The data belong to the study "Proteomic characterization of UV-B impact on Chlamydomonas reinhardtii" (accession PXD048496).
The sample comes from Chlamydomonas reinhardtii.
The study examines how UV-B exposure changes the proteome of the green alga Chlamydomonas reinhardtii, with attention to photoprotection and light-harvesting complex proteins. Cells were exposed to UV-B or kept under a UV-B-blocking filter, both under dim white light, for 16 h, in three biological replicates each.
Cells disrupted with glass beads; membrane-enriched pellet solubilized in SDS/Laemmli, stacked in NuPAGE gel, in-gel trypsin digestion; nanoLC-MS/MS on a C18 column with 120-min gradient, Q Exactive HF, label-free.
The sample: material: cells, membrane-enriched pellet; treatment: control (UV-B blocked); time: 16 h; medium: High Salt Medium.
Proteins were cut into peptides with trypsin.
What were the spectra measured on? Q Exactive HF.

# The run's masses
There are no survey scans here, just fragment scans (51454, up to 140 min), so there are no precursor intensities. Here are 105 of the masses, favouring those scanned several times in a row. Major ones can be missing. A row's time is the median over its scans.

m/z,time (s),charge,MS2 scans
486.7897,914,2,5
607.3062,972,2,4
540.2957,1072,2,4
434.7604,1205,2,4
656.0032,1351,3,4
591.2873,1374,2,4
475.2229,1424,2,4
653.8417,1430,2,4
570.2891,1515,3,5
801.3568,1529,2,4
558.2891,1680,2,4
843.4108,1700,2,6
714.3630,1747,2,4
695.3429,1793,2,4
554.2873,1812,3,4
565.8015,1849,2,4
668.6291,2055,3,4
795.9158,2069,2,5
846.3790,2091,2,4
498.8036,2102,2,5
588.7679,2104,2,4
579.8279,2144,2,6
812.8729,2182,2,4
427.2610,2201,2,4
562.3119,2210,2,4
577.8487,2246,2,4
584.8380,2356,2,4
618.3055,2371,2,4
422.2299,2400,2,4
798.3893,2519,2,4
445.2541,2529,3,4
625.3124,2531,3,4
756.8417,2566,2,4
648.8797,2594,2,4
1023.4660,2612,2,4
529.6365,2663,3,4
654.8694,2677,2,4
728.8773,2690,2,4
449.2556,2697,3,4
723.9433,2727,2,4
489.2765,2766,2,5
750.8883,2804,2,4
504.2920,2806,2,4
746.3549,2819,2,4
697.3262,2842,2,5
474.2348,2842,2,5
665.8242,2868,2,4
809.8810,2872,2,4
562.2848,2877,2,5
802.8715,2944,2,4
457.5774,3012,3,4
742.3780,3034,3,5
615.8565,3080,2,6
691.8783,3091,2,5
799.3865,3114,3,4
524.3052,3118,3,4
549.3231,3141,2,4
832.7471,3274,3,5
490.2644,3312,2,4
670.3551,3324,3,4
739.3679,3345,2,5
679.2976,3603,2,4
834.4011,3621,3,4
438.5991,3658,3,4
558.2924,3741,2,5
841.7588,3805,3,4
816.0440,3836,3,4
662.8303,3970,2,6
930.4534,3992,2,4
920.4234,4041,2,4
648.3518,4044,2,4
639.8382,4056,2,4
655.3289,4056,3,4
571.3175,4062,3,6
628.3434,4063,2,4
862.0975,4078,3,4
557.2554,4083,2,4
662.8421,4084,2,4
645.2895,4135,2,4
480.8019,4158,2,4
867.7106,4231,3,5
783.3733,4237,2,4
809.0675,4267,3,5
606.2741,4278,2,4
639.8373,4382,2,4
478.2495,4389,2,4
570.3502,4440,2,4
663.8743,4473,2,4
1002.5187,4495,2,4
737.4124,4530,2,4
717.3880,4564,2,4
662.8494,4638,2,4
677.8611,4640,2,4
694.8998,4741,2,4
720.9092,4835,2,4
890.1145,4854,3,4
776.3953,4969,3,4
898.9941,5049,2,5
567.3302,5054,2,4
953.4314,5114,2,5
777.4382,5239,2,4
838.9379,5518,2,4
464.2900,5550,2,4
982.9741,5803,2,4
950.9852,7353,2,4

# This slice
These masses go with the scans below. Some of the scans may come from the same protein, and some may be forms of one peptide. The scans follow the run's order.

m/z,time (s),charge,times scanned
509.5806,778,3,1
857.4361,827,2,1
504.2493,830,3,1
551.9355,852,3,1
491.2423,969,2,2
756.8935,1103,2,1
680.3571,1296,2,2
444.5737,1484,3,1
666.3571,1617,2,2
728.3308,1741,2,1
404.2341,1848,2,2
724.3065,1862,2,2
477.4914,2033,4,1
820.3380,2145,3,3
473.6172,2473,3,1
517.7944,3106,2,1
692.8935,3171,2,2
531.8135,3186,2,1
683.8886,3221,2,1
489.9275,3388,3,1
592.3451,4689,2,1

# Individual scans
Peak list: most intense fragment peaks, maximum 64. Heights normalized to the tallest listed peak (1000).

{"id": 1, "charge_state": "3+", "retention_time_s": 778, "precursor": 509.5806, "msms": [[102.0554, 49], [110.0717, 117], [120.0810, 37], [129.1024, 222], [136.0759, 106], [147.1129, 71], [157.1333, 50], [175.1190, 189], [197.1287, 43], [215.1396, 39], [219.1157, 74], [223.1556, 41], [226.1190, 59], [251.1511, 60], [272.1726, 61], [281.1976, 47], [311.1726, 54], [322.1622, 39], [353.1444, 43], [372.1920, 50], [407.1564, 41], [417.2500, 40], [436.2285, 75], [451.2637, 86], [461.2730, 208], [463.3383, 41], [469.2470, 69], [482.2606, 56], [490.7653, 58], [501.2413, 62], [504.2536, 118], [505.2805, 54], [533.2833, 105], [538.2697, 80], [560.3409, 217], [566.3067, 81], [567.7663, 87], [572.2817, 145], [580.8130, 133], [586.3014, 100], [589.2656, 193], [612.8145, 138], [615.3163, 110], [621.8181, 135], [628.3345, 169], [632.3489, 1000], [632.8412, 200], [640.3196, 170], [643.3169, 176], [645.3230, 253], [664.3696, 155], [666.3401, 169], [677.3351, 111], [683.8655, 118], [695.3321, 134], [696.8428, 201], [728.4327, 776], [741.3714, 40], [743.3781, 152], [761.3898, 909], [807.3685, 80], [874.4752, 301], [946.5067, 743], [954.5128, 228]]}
Suggested sequence: M(+15.99)VQDYIESQNRK
Confidence: highly likely
Other possibilities: -
Protein: Uncharacterized protein (CHLRE_12g556250v5, A8IYS5)
Labelled peaks: 102.06 Imm-E, 129.10 y1-H2O+, 136.08 Imm-Y, 147.11 y1+, 219.12 a2+, 311.17 b3-CH4SO+, 372.19 y6-H2O++, 407.16 int(QDY), 589.27 b5-CH4SO+, 615.32 y5-NH3+, 632.35 y5+, 743.38 y6-H2O+, 761.39 y6+, 874.48 y7+

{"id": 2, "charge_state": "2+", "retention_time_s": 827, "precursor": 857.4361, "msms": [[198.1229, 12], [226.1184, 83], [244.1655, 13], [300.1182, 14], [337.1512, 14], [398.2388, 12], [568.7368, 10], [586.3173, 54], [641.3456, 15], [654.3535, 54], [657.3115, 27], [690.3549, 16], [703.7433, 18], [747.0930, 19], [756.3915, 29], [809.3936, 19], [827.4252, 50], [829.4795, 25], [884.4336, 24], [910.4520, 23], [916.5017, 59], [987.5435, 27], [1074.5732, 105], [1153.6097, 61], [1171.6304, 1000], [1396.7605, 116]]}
Suggested sequence: STEPQPSASATAAVATPK
Confidence: highly likely
Other possibilities: -
Protein: Gliding motility related CaM kinase (CHLRE_16g665364v5, Q6V8K6)
Labelled peaks: 198.12 int(PQ-CO), 226.12 int(PQ), 244.17 y2+, 300.12 b3-H2O+, 398.24 y4-H2O+, 586.32 y13++, 641.35 y14-H2O++, 690.35 y15-NH3++, 829.48 y9+, 916.50 y10+, 987.54 y11+, 1074.57 y12+, 1153.61 y13-H2O+, 1171.63 y13+, 1396.76 y15+

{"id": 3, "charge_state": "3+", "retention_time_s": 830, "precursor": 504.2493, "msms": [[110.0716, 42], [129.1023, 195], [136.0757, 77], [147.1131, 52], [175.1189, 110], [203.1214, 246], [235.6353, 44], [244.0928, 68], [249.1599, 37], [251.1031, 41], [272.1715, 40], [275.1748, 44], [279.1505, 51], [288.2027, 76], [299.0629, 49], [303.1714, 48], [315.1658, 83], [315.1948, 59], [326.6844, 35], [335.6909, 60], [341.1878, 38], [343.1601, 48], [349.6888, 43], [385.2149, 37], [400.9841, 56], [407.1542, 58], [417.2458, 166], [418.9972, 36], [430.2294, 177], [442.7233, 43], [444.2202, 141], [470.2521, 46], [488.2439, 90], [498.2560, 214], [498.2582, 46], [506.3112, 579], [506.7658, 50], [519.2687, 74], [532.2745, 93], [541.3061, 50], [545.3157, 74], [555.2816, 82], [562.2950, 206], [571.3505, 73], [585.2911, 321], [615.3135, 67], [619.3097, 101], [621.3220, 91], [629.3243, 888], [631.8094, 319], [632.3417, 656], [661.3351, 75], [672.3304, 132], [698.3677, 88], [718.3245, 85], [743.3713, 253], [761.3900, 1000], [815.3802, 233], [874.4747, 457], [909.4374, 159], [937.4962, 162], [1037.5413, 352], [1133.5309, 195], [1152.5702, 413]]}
Against scan 1, the neutral mass is about 15.99 Da lighter. The peaks in common include that scan's y1+, y5+, y6+ and y7+.
Suggested sequence: MVQDYIESQNRK
Confidence: almost certain
Other possibilities: -
Protein: Uncharacterized protein (CHLRE_12g556250v5, A8IYS5)
Labelled peaks: 129.10 y1-H2O+, 136.08 Imm-Y, 147.11 y1+, 203.12 a2+, 244.09 int(QD), 343.16 int(VQD), 407.15 int(QDY), 519.27 y8++, 545.32 y4+, 615.31 y5-NH3+, 631.81 y10-H2O++, 632.34 y5+, 743.37 y6-H2O+, 761.39 y6+, 874.47 y7+, 1037.54 y8+, 1152.57 y9+

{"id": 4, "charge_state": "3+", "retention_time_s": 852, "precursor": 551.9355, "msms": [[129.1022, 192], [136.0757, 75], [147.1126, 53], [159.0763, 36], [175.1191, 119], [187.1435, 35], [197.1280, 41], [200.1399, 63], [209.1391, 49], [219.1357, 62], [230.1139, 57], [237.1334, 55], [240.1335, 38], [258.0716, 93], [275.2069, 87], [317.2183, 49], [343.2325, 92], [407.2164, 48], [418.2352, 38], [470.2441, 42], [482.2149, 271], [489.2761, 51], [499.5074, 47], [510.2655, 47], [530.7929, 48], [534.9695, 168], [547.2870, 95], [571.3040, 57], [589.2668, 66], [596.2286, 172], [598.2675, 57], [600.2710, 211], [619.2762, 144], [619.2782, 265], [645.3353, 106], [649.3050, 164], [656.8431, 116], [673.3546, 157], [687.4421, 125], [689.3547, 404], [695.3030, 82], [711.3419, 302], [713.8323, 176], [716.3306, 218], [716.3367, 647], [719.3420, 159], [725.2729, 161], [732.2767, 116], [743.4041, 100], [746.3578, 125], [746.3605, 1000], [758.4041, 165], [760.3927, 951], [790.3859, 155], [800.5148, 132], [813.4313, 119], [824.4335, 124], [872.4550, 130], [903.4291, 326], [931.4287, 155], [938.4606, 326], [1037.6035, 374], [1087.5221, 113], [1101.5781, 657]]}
Suggested sequence: NLIDRPNDPHC(+57.02)FR
Confidence: highly likely
Other possibilities: -
Protein: 60S ribosome subunit biogenesis protein NIP7 homolog (CHLRE_12g528900v5, A8J593)
Labelled peaks: 175.12 y1+, 200.14 a2+, 482.21 y3+, 619.28 y4+, 713.83 y11++, 716.33 y5+, 938.46 b8+

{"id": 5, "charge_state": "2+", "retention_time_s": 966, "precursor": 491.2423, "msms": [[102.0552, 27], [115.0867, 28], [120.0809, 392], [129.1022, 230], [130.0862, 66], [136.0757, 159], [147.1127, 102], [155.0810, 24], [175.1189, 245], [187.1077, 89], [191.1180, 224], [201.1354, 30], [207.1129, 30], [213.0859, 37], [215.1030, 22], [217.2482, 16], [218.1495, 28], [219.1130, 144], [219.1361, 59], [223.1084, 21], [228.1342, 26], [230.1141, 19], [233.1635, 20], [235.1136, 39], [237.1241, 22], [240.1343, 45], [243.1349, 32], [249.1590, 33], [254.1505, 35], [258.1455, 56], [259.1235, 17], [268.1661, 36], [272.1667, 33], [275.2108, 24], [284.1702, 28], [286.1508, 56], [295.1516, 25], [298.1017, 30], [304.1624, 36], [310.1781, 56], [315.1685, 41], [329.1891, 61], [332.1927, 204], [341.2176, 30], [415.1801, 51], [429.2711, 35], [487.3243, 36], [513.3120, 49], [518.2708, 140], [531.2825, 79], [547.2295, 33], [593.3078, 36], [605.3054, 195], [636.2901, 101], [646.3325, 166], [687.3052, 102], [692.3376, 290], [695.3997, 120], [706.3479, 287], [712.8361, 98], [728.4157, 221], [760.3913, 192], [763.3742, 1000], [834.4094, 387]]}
Suggested sequence: FAASSWGQK
Confidence: almost certain
Other possibilities: -
Protein: Large ribosomal subunit protein eL14 domain-containing protein (CHLRE_17g701200v5, A8IQE3)
Labelled peaks: 120.08 Imm-F, 129.10 y1-H2O+, 130.09 y1-NH3+, 147.11 y1+, 191.12 a2+, 219.11 b2+, 230.11 int(AAS), 258.15 y2-NH3+, 315.17 y3-NH3+, 332.19 y3+, 518.27 y4+, 605.31 y5+, 692.34 y6+, 763.37 y7+, 834.41 y8+

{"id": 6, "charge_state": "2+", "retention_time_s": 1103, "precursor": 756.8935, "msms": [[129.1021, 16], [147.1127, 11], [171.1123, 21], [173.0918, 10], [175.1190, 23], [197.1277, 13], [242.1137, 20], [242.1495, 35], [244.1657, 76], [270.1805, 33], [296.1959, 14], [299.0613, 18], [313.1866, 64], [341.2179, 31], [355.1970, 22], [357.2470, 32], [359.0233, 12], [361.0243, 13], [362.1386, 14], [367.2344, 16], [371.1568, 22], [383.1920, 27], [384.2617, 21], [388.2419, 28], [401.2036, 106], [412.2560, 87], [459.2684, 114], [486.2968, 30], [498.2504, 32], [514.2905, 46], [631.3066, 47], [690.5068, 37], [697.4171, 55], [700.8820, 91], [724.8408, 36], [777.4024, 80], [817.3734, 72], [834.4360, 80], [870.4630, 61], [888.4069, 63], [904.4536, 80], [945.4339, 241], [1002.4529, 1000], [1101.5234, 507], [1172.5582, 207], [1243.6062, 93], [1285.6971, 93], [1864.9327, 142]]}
Suggested sequence: VAVAAVGGAGEGDGLGGR
Confidence: almost certain
Other possibilities: -
Protein: Translocase of chloroplast 159/132 membrane anchor domain-containing protein (CHLRE_17g707500v5, A0A2K3CPC6)
Labelled peaks: 171.11 b2+, 175.12 y1+, 242.15 int(AVA), 270.18 b3+, 313.19 int(AVAA), 341.22 b4+, 384.26 a5+, 412.26 b5+, 459.27 y5+, 631.31 y7+, 817.37 y9+, 888.41 y10+, 945.43 y11+, 1002.45 y12+, 1101.52 y13+, 1172.56 y14+, 1243.61 y15+

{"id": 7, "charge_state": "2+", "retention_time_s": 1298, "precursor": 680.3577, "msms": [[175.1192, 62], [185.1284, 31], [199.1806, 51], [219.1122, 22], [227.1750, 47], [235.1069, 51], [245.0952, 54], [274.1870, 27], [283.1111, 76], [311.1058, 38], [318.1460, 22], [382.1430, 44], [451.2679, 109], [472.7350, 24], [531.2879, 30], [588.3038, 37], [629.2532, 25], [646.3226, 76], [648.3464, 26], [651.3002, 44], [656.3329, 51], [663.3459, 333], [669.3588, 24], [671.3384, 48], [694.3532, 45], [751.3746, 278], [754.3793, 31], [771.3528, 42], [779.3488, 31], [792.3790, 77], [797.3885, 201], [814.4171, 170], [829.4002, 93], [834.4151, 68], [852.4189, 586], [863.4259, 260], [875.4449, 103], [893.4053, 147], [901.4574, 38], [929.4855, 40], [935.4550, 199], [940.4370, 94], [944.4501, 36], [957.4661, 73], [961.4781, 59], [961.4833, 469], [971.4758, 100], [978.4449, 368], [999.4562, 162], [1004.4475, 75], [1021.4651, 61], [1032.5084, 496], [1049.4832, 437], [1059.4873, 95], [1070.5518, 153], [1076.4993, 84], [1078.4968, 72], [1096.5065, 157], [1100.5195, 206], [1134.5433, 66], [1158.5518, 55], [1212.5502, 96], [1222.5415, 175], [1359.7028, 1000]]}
Suggested sequence: ALVDFPEQERR
Confidence: almost certain
Other possibilities: -
Protein: Large ribosomal subunit protein eL14 domain-containing protein (CHLRE_17g701200v5, A8IQE3)
Labelled peaks: 175.12 y1+, 185.13 b2+, 472.74 y7-NH3++, 754.38 b7-H2O+, 797.39 y6-NH3+, 814.42 y6+, 944.45 y7-NH3+, 961.48 y7+, 1059.49 y8-NH3+, 1158.55 y9-NH3+, 1359.70 prec+

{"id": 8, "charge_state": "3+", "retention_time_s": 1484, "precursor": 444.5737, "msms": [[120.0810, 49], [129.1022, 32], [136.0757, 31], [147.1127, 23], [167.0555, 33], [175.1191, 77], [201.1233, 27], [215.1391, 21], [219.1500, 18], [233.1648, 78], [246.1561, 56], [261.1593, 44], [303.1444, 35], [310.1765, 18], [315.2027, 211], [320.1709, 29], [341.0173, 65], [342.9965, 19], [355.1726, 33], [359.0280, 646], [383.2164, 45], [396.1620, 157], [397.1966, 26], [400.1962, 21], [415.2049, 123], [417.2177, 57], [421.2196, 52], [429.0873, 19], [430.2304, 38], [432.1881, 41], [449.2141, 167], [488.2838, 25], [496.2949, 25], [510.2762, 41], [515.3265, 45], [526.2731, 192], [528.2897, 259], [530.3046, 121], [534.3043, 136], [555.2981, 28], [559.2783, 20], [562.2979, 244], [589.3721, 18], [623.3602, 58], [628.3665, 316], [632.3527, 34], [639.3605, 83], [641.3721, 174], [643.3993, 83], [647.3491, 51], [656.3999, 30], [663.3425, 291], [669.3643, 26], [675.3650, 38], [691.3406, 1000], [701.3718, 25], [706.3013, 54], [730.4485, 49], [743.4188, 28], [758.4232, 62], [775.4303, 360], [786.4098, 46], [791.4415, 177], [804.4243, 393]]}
Suggested sequence: GPAPSPSPIPANAR
Confidence: more likely than not
Other possibilities: -
Protein: Pherophorin domain-containing protein (CHLRE_11g468800v5, A0A2K3D874), if the peptide is right
Labelled peaks: 175.12 y1+, 246.16 y2+, 528.29 y5+, 641.37 y6+, 663.34 a8+, 691.34 b8+, 786.41 b9-H2O+, 804.42 b9+
Another precursor seems to contribute: IFVVDPAK (2+, m/z 444.76): 147.11 y1+, 261.16 b2+, 315.20 y3+, 430.23 y4+, 628.37 y6+, 775.43 y7+

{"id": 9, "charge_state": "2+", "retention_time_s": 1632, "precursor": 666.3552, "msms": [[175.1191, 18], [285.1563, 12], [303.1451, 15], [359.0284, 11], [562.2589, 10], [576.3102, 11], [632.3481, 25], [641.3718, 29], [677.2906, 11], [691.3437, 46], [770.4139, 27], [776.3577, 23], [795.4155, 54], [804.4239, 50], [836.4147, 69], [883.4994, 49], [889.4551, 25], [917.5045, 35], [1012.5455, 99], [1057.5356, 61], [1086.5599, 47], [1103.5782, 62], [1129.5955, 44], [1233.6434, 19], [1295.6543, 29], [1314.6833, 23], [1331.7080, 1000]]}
Suggested sequence: VQLEGLDVSGWK picked at isotope +1
Confidence: more likely than not
Other possibilities: -
Labelled peaks: 576.31 y5+, 691.34 y6+, 804.42 y7+, 1086.56 y10-NH3+, 1103.58 y10+

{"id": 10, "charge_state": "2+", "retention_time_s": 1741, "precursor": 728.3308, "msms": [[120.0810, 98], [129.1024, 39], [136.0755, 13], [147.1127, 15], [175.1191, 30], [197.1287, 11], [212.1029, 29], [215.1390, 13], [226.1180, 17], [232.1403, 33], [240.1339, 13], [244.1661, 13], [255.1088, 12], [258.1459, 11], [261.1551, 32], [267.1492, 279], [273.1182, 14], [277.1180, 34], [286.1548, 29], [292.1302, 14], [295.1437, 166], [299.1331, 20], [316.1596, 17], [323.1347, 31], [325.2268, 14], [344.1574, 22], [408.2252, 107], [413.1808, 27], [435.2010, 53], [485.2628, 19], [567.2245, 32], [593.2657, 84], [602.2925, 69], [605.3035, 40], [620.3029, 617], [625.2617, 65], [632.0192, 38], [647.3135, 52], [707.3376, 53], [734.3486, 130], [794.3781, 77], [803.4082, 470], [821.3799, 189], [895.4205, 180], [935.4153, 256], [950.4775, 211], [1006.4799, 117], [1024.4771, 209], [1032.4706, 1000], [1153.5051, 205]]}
Suggested sequence: FFEPNSNPDFGGK
Confidence: almost certain
Other possibilities: -
Protein: Cytochrome P450 (CHLRE_01g027550v5, A0A2K3E6G3)
Labelled peaks: 120.08 Imm-F, 129.10 y1-H2O+, 147.11 y1+, 212.10 int(PN), 261.16 y3+, 267.15 a2+, 277.12 int(FE), 295.14 b2+, 299.13 int(PNS), 408.23 y4+, 413.18 int(PNSN), 602.29 y6-H2O+, 620.30 y6+, 734.35 y7+, 821.38 y8+, 935.42 y9+, 1032.47 y10+

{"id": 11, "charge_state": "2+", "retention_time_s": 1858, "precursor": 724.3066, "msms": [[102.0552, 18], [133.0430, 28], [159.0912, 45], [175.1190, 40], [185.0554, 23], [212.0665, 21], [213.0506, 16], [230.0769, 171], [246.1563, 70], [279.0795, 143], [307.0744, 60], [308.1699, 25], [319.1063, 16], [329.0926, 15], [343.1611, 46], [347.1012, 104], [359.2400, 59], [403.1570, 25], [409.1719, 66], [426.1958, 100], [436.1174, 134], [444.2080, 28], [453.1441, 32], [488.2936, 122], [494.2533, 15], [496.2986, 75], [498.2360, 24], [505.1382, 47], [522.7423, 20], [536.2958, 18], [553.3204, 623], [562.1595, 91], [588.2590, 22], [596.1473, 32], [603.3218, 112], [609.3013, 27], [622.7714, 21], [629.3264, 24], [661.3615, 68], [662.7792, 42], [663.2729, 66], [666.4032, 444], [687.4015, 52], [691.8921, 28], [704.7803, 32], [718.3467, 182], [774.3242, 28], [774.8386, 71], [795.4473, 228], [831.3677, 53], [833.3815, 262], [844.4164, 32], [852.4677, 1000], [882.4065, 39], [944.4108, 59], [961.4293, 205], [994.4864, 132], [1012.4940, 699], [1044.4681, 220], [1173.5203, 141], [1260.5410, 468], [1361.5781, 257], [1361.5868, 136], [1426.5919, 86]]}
Suggested sequence: C(+39.99)YEC(+57.02)GEIGHIAR
Confidence: more likely than not
Other possibilities: -
Protein: Uncharacterized protein (CHLRE_09g408200v5, A8J4I2), if the peptide is right
Labelled peaks: 102.06 Imm-E, 133.04 Imm-C(cam), 175.12 y1+, 246.16 y2+, 279.08 a2+, 307.07 b2+, 308.17 int(IGH), 329.09 int(EC(+57.02)G-H2O), 347.10 int(EC(+57.02)G), 359.24 y3+, 436.12 b3+, 453.14 int(YEC(+57.02)), 496.30 y4+, 498.24 y9-NH3++, 536.30 y5-NH3+, 553.32 y5+, 596.15 b4+, 666.40 y6+, 795.45 y7+, 852.47 y8+, 994.49 y9-H2O+, 1012.49 y9+

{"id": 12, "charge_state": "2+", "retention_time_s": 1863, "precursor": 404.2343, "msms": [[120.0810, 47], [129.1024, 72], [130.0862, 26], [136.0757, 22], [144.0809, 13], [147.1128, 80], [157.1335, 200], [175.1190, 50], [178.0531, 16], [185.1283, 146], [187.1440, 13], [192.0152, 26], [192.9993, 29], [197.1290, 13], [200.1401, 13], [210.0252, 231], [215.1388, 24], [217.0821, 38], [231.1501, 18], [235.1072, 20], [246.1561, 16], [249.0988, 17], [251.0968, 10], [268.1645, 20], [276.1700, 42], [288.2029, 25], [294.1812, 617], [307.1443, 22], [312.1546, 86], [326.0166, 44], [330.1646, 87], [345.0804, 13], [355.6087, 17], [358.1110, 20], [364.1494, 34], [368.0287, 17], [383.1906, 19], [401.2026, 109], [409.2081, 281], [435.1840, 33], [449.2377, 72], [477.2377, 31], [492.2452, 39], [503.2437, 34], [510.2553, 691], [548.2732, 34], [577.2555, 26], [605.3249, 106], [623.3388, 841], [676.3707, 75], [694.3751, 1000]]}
Suggested sequence: LAITDFK
Confidence: almost certain
Other possibilities: -
Protein: Large ribosomal subunit protein eL14 domain-containing protein (CHLRE_17g701200v5, A8IQE3)
Labelled peaks: 120.08 Imm-F, 129.10 y1-H2O+, 130.09 y1-NH3+, 147.11 y1+, 157.13 a2+, 185.13 b2+, 187.14 int(IT-CO), 197.13 int(IT-H2O), 215.14 int(IT), 217.08 int(TD), 276.17 y2-H2O+, 294.18 y2+, 312.15 int(ITD-H2O), 330.16 int(ITD), 364.15 int(TDF), 401.20 int(AITD), 409.21 y3+, 477.24 int(ITDF), 492.25 y4-H2O+, 510.26 y4+, 605.32 y5-H2O+, 623.34 y5+, 676.37 y6-H2O+, 694.38 y6+

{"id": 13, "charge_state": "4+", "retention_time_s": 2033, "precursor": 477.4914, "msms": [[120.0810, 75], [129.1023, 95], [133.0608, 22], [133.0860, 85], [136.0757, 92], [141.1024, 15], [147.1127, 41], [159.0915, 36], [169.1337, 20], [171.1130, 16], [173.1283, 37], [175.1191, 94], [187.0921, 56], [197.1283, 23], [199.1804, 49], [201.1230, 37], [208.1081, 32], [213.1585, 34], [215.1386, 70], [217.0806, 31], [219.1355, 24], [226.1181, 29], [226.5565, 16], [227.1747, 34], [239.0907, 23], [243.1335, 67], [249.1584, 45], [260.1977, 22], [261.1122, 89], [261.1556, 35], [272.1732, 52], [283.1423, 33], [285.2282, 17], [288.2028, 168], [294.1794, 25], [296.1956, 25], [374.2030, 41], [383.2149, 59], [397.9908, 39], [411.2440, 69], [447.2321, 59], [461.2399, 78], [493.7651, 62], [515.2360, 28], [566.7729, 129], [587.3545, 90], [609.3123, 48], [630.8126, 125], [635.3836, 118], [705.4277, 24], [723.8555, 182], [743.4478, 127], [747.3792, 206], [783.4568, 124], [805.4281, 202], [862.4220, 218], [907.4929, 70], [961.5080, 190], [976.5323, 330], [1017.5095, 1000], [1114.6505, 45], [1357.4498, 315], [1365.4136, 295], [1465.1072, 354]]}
Suggested sequence: SPYLWKDPDTFRPER
Confidence: highly likely
Other possibilities: -
Protein: Cytochrome P450 (CHLRE_01g027550v5, A0A2K3E6G3)
Labelled peaks: 120.08 Imm-F, 136.08 Imm-Y, 159.09 Imm-W, 175.12 y1+, 461.24 b4+, 566.77 y9++, 630.81 y10++, 723.86 y11++, 805.43 y6+, 1017.51 y8+

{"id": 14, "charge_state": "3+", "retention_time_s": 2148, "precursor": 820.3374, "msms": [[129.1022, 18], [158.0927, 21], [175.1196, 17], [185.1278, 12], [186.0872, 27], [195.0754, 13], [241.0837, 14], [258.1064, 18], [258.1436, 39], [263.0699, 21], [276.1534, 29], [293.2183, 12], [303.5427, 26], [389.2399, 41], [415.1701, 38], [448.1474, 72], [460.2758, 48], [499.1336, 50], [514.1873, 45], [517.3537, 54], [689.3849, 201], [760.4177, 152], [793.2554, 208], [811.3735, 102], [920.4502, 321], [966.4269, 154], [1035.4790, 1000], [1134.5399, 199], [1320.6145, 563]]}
Suggested sequence: NADM(+15.99)SEEM(+15.99)QADAVDC(+57.02)ATQALEK
Confidence: almost certain
Other possibilities: -
Protein: Dynein 8 kDa light chain, flagellar outer arm (Q39580)
Labelled peaks: 129.10 y1-H2O+, 158.09 a2+, 185.13 int(AL), 186.09 b2+, 258.11 int(ADA), 258.14 y2-H2O+, 263.07 int(DM(+15.99)), 276.15 y2+, 389.24 y3+, 448.15 b4+, 460.28 y4+, 689.38 y6+, 760.42 y7+, 793.26 b7+, 920.45 y8+, 1035.48 y9+, 1134.54 y10+, 1320.61 y12+

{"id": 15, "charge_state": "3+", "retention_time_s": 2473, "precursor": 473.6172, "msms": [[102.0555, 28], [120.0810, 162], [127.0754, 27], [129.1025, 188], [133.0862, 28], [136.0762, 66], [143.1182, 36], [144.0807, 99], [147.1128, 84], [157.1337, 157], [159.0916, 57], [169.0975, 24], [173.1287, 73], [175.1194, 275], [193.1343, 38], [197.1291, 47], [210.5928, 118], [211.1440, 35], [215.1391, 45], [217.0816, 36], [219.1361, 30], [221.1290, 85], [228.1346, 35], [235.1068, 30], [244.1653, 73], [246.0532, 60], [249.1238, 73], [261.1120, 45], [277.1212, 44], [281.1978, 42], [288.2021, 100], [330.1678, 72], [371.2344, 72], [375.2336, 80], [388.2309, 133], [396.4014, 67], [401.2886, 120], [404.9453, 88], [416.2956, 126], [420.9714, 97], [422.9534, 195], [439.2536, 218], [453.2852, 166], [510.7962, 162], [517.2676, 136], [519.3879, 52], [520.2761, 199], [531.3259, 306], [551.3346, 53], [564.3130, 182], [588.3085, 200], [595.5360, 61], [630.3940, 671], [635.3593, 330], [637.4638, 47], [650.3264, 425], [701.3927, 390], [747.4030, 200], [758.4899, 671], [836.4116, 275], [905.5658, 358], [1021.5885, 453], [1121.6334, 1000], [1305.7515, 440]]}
Relative to scan 12, this peptide measures about 611.38 Da heavier. Moved by the same mass: scan 12's y1+ to 758.49 (y6+ here), y2+ to 905.57 (y7+ here), y4+ to 1121.63 (y9+ here), y6+ to 1305.75 (y11+ here).
Suggested sequence: LAITDFKVDIKR
Confidence: almost certain
Other possibilities: -
Protein: Large ribosomal subunit protein eL14 domain-containing protein (CHLRE_17g701200v5, A8IQE3)
Labelled peaks: 120.08 Imm-F, 157.13 a2+, 175.12 y1+, 197.13 int(IT-H2O), 215.14 int(IT), 217.08 int(TD), 330.17 int(ITD), 371.23 y6-NH3++, 416.30 y3+, 453.29 y7++, 510.80 y8++, 531.33 y4+, 630.39 y5+, 758.49 y6+, 905.57 y7+, 1121.63 y9+, 1305.75 y11+

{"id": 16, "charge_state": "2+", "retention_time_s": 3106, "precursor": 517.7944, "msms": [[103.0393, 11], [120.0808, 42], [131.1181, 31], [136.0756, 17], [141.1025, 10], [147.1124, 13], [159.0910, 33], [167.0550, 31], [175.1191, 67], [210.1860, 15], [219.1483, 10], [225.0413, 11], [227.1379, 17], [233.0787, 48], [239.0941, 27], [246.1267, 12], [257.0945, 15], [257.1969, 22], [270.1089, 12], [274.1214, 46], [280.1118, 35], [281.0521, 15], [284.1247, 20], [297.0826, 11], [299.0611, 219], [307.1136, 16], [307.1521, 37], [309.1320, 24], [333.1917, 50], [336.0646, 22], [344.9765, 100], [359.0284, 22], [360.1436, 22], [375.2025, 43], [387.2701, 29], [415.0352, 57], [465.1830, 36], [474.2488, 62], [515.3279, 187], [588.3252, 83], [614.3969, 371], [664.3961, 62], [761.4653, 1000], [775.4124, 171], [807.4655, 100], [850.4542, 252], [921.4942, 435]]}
Suggested sequence: LC(+57.02)FVQVLR
Confidence: almost certain
Other possibilities: -
Protein: Gliding motility related CaM kinase (CHLRE_16g665364v5, Q6V8K6)
Labelled peaks: 120.08 Imm-F, 175.12 y1+, 246.13 a2+, 274.12 b2+, 375.20 int(FVQ), 387.27 y3+, 515.33 y4+, 614.40 y5+, 761.47 y6+, 921.49 y7+

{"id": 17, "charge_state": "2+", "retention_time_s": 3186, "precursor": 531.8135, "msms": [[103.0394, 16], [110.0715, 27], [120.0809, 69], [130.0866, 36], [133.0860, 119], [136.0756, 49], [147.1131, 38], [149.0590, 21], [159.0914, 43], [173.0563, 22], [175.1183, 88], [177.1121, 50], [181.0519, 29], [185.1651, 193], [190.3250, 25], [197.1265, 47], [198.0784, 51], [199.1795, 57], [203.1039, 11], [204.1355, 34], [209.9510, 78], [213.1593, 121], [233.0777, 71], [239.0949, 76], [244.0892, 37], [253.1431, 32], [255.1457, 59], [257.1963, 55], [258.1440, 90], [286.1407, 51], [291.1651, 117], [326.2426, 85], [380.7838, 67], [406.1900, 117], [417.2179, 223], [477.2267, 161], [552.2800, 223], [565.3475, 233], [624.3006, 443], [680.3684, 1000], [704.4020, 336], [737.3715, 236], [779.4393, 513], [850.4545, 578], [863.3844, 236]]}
Suggested sequence: IVLLFADSGK
Confidence: almost certain
Other possibilities: -
Protein: Ion transport domain-containing protein (CHLRE_10g434600v5, A0A2K3DA34)
Labelled peaks: 120.08 Imm-F, 130.09 y1-NH3+, 147.11 y1+, 185.17 a2+, 204.14 y2+, 213.16 b2+, 291.17 y3+, 326.24 b3+, 406.19 y4+, 417.22 y8-NH3++, 477.23 y5+, 624.30 y6+, 737.37 y7+, 850.45 y8+

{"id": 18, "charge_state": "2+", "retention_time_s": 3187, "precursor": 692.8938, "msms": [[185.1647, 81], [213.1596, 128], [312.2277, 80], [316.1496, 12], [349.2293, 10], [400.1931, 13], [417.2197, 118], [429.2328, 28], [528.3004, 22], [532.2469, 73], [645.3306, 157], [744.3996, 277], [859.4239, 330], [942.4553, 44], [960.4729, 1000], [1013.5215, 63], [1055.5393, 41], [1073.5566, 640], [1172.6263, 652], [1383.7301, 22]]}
Suggested sequence: LVVITDVIDQNR
Confidence: almost certain
Other possibilities: -
Protein: Large ribosomal subunit protein eL14 domain-containing protein (CHLRE_17g701200v5, A8IQE3)
Labelled peaks: 185.16 a2+, 213.16 b2+, 312.23 b3+, 316.15 int(TDV), 400.19 y3-NH3+, 417.22 y3+, 429.23 int(VITD), 532.25 y4+, 645.33 y5+, 744.40 y6+, 859.42 y7+, 942.46 y8-H2O+, 960.47 y8+, 1055.54 y9-H2O+, 1073.56 y9+, 1172.63 y10+

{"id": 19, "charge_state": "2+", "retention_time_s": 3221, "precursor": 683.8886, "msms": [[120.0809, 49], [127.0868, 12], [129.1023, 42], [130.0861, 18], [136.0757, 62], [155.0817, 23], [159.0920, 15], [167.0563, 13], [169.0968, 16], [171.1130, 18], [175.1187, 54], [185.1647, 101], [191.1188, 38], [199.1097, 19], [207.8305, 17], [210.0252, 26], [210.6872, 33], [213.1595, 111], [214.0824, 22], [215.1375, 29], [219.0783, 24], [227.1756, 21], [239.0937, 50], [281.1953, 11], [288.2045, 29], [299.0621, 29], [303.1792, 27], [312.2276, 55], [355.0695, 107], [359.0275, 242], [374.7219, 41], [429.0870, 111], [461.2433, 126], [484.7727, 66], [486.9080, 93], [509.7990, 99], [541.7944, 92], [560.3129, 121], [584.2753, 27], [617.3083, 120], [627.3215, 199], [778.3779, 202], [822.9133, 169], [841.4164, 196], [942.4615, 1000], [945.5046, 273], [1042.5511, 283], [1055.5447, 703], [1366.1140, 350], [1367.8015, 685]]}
Relative to scan 18, the neutral mass is about 18.01 Da lighter. Recurring here: that scan's b2+ and b3+. Shifted by that mass: that scan's y5+ to 627.32, y7+ to 841.42, y8+ to 942.46, y9+ to 1055.54.
Suggested sequence: LVVITDVID(-18.01)QNR
Confidence: highly likely
Other possibilities: -
Protein: Large ribosomal subunit protein eL14 domain-containing protein (CHLRE_17g701200v5, A8IQE3)
Labelled peaks: 175.12 y1+, 185.16 a2+, 213.16 b2+, 312.23 b3+, 627.32 y5+, 841.42 y7+, 942.46 y8+, 1055.54 y9+

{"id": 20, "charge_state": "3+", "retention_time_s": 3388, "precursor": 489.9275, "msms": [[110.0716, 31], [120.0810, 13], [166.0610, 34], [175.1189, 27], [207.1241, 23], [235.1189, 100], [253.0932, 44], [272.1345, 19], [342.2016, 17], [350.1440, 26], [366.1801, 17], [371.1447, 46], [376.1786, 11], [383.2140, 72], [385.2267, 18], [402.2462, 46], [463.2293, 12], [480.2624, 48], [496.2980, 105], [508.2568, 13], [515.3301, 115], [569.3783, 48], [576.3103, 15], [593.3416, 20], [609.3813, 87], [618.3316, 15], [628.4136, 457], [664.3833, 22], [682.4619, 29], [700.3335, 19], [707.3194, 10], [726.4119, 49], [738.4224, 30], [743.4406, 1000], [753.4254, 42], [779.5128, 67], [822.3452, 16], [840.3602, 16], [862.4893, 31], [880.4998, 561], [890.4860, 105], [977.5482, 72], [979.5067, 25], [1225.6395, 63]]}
Suggested sequence: WVPLPAPMMGRGR
Confidence: more likely than not
Other possibilities: -
Protein: Conserved oligomeric Golgi complex subunit 8 (CHLRE_10g439650v5, A0A2K3DAF0), if the peptide is right
Labelled peaks: 175.12 y1+, 383.21 b3+, 496.30 b4+, 576.31 y5+, 593.34 b5+, 664.38 b6+, 743.44 b7-H2O+

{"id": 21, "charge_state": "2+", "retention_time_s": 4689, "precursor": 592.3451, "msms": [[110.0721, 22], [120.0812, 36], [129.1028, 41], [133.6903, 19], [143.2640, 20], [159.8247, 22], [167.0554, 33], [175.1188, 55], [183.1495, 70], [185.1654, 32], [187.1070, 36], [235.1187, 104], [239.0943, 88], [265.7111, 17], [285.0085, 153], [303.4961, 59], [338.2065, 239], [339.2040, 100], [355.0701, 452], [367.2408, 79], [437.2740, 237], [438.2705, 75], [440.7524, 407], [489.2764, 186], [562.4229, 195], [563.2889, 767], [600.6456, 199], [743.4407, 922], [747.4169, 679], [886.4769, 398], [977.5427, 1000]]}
Suggested sequence: (-17.03)-QLIVALPQYR
Confidence: highly likely
Other possibilities: -
Protein: SM/Sec1-family protein (CHLRE_11g467699v5, A0A2K3D7R4)
Labelled peaks: 175.12 y1+, 338.21 b3+, 339.20 int(LPQ), 437.27 b4+, 563.29 y4+, 747.42 y6+

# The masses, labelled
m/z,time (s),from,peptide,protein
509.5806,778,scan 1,M(+15.99)VQDYIESQNRK,Uncharacterized protein (A8IYS5)
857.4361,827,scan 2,STEPQPSASATAAVATPK,Gliding motility related CaM kinase (Q6V8K6)
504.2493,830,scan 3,MVQDYIESQNRK,Uncharacterized protein (A8IYS5)
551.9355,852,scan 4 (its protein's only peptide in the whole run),NLIDRPNDPHC(+57.02)FR,60S ribosome subunit biogenesis protein NIP7 homolog (A8J593) (rests on one peptide)
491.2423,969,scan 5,FAASSWGQK,Large ribosomal subunit protein eL14 domain-containing protein (A8IQE3)
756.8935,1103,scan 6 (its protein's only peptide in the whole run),VAVAAVGGAGEGDGLGGR,Translocase of chloroplast 159/132 membrane anchor domain-containing protein (A0A2K3CPC6) (rests on one peptide)
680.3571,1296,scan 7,ALVDFPEQERR,Large ribosomal subunit protein eL14 domain-containing protein (A8IQE3)
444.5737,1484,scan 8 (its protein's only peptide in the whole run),GPAPSPSPIPANAR (uncertain),"Pherophorin domain-containing protein (A0A2K3D874), if the peptide is right (rests on one peptide)"
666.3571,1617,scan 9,VQLEGLDVSGWK picked at isotope +1 (uncertain),-
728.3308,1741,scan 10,FFEPNSNPDFGGK,Cytochrome P450 (A0A2K3E6G3)
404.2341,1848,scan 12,LAITDFK,Large ribosomal subunit protein eL14 domain-containing protein (A8IQE3)
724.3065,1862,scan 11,C(+39.99)YEC(+57.02)GEIGHIAR (uncertain),"Uncharacterized protein (A8J4I2), if the peptide is right"
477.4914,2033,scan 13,SPYLWKDPDTFRPER,Cytochrome P450 (A0A2K3E6G3)
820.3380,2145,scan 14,NADM(+15.99)SEEM(+15.99)QADAVDC(+57.02)ATQALEK,"Dynein 8 kDa light chain, flagellar outer arm (Q39580)"
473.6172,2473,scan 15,LAITDFKVDIKR,Large ribosomal subunit protein eL14 domain-containing protein (A8IQE3)
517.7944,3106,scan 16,LC(+57.02)FVQVLR,Gliding motility related CaM kinase (Q6V8K6)
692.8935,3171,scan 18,LVVITDVIDQNR,Large ribosomal subunit protein eL14 domain-containing protein (A8IQE3)
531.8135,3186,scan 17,IVLLFADSGK,Ion transport domain-containing protein (A0A2K3DA34)
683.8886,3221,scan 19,LVVITDVID(-18.01)QNR,Large ribosomal subunit protein eL14 domain-containing protein (A8IQE3)
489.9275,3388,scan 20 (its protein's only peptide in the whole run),WVPLPAPMMGRGR (uncertain),"Conserved oligomeric Golgi complex subunit 8 (A0A2K3DAF0), if the peptide is right (rests on one peptide)"
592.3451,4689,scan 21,(-17.03)-QLIVALPQYR,SM/Sec1-family protein (A0A2K3D7R4)

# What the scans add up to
- Scans 2 and 16: 2 peptides of Gliding motility related CaM kinase (CHLRE_16g665364v5, Q6V8K6). These scans cover residues 120-137 and 293-300 of its 465 residues.
- Scans 5, 7, 12, 15, 18 and 19: 5 peptides of Large ribosomal subunit protein eL14 domain-containing protein (CHLRE_17g701200v5, A8IQE3). These scans cover residues 24-46, 53-64 and 84-92 of its 137 residues.
- Scans 10 and 13: 2 peptides of Cytochrome P450 (CHLRE_01g027550v5, A0A2K3E6G3). These scans cover residues 244-271 of its 381 residues.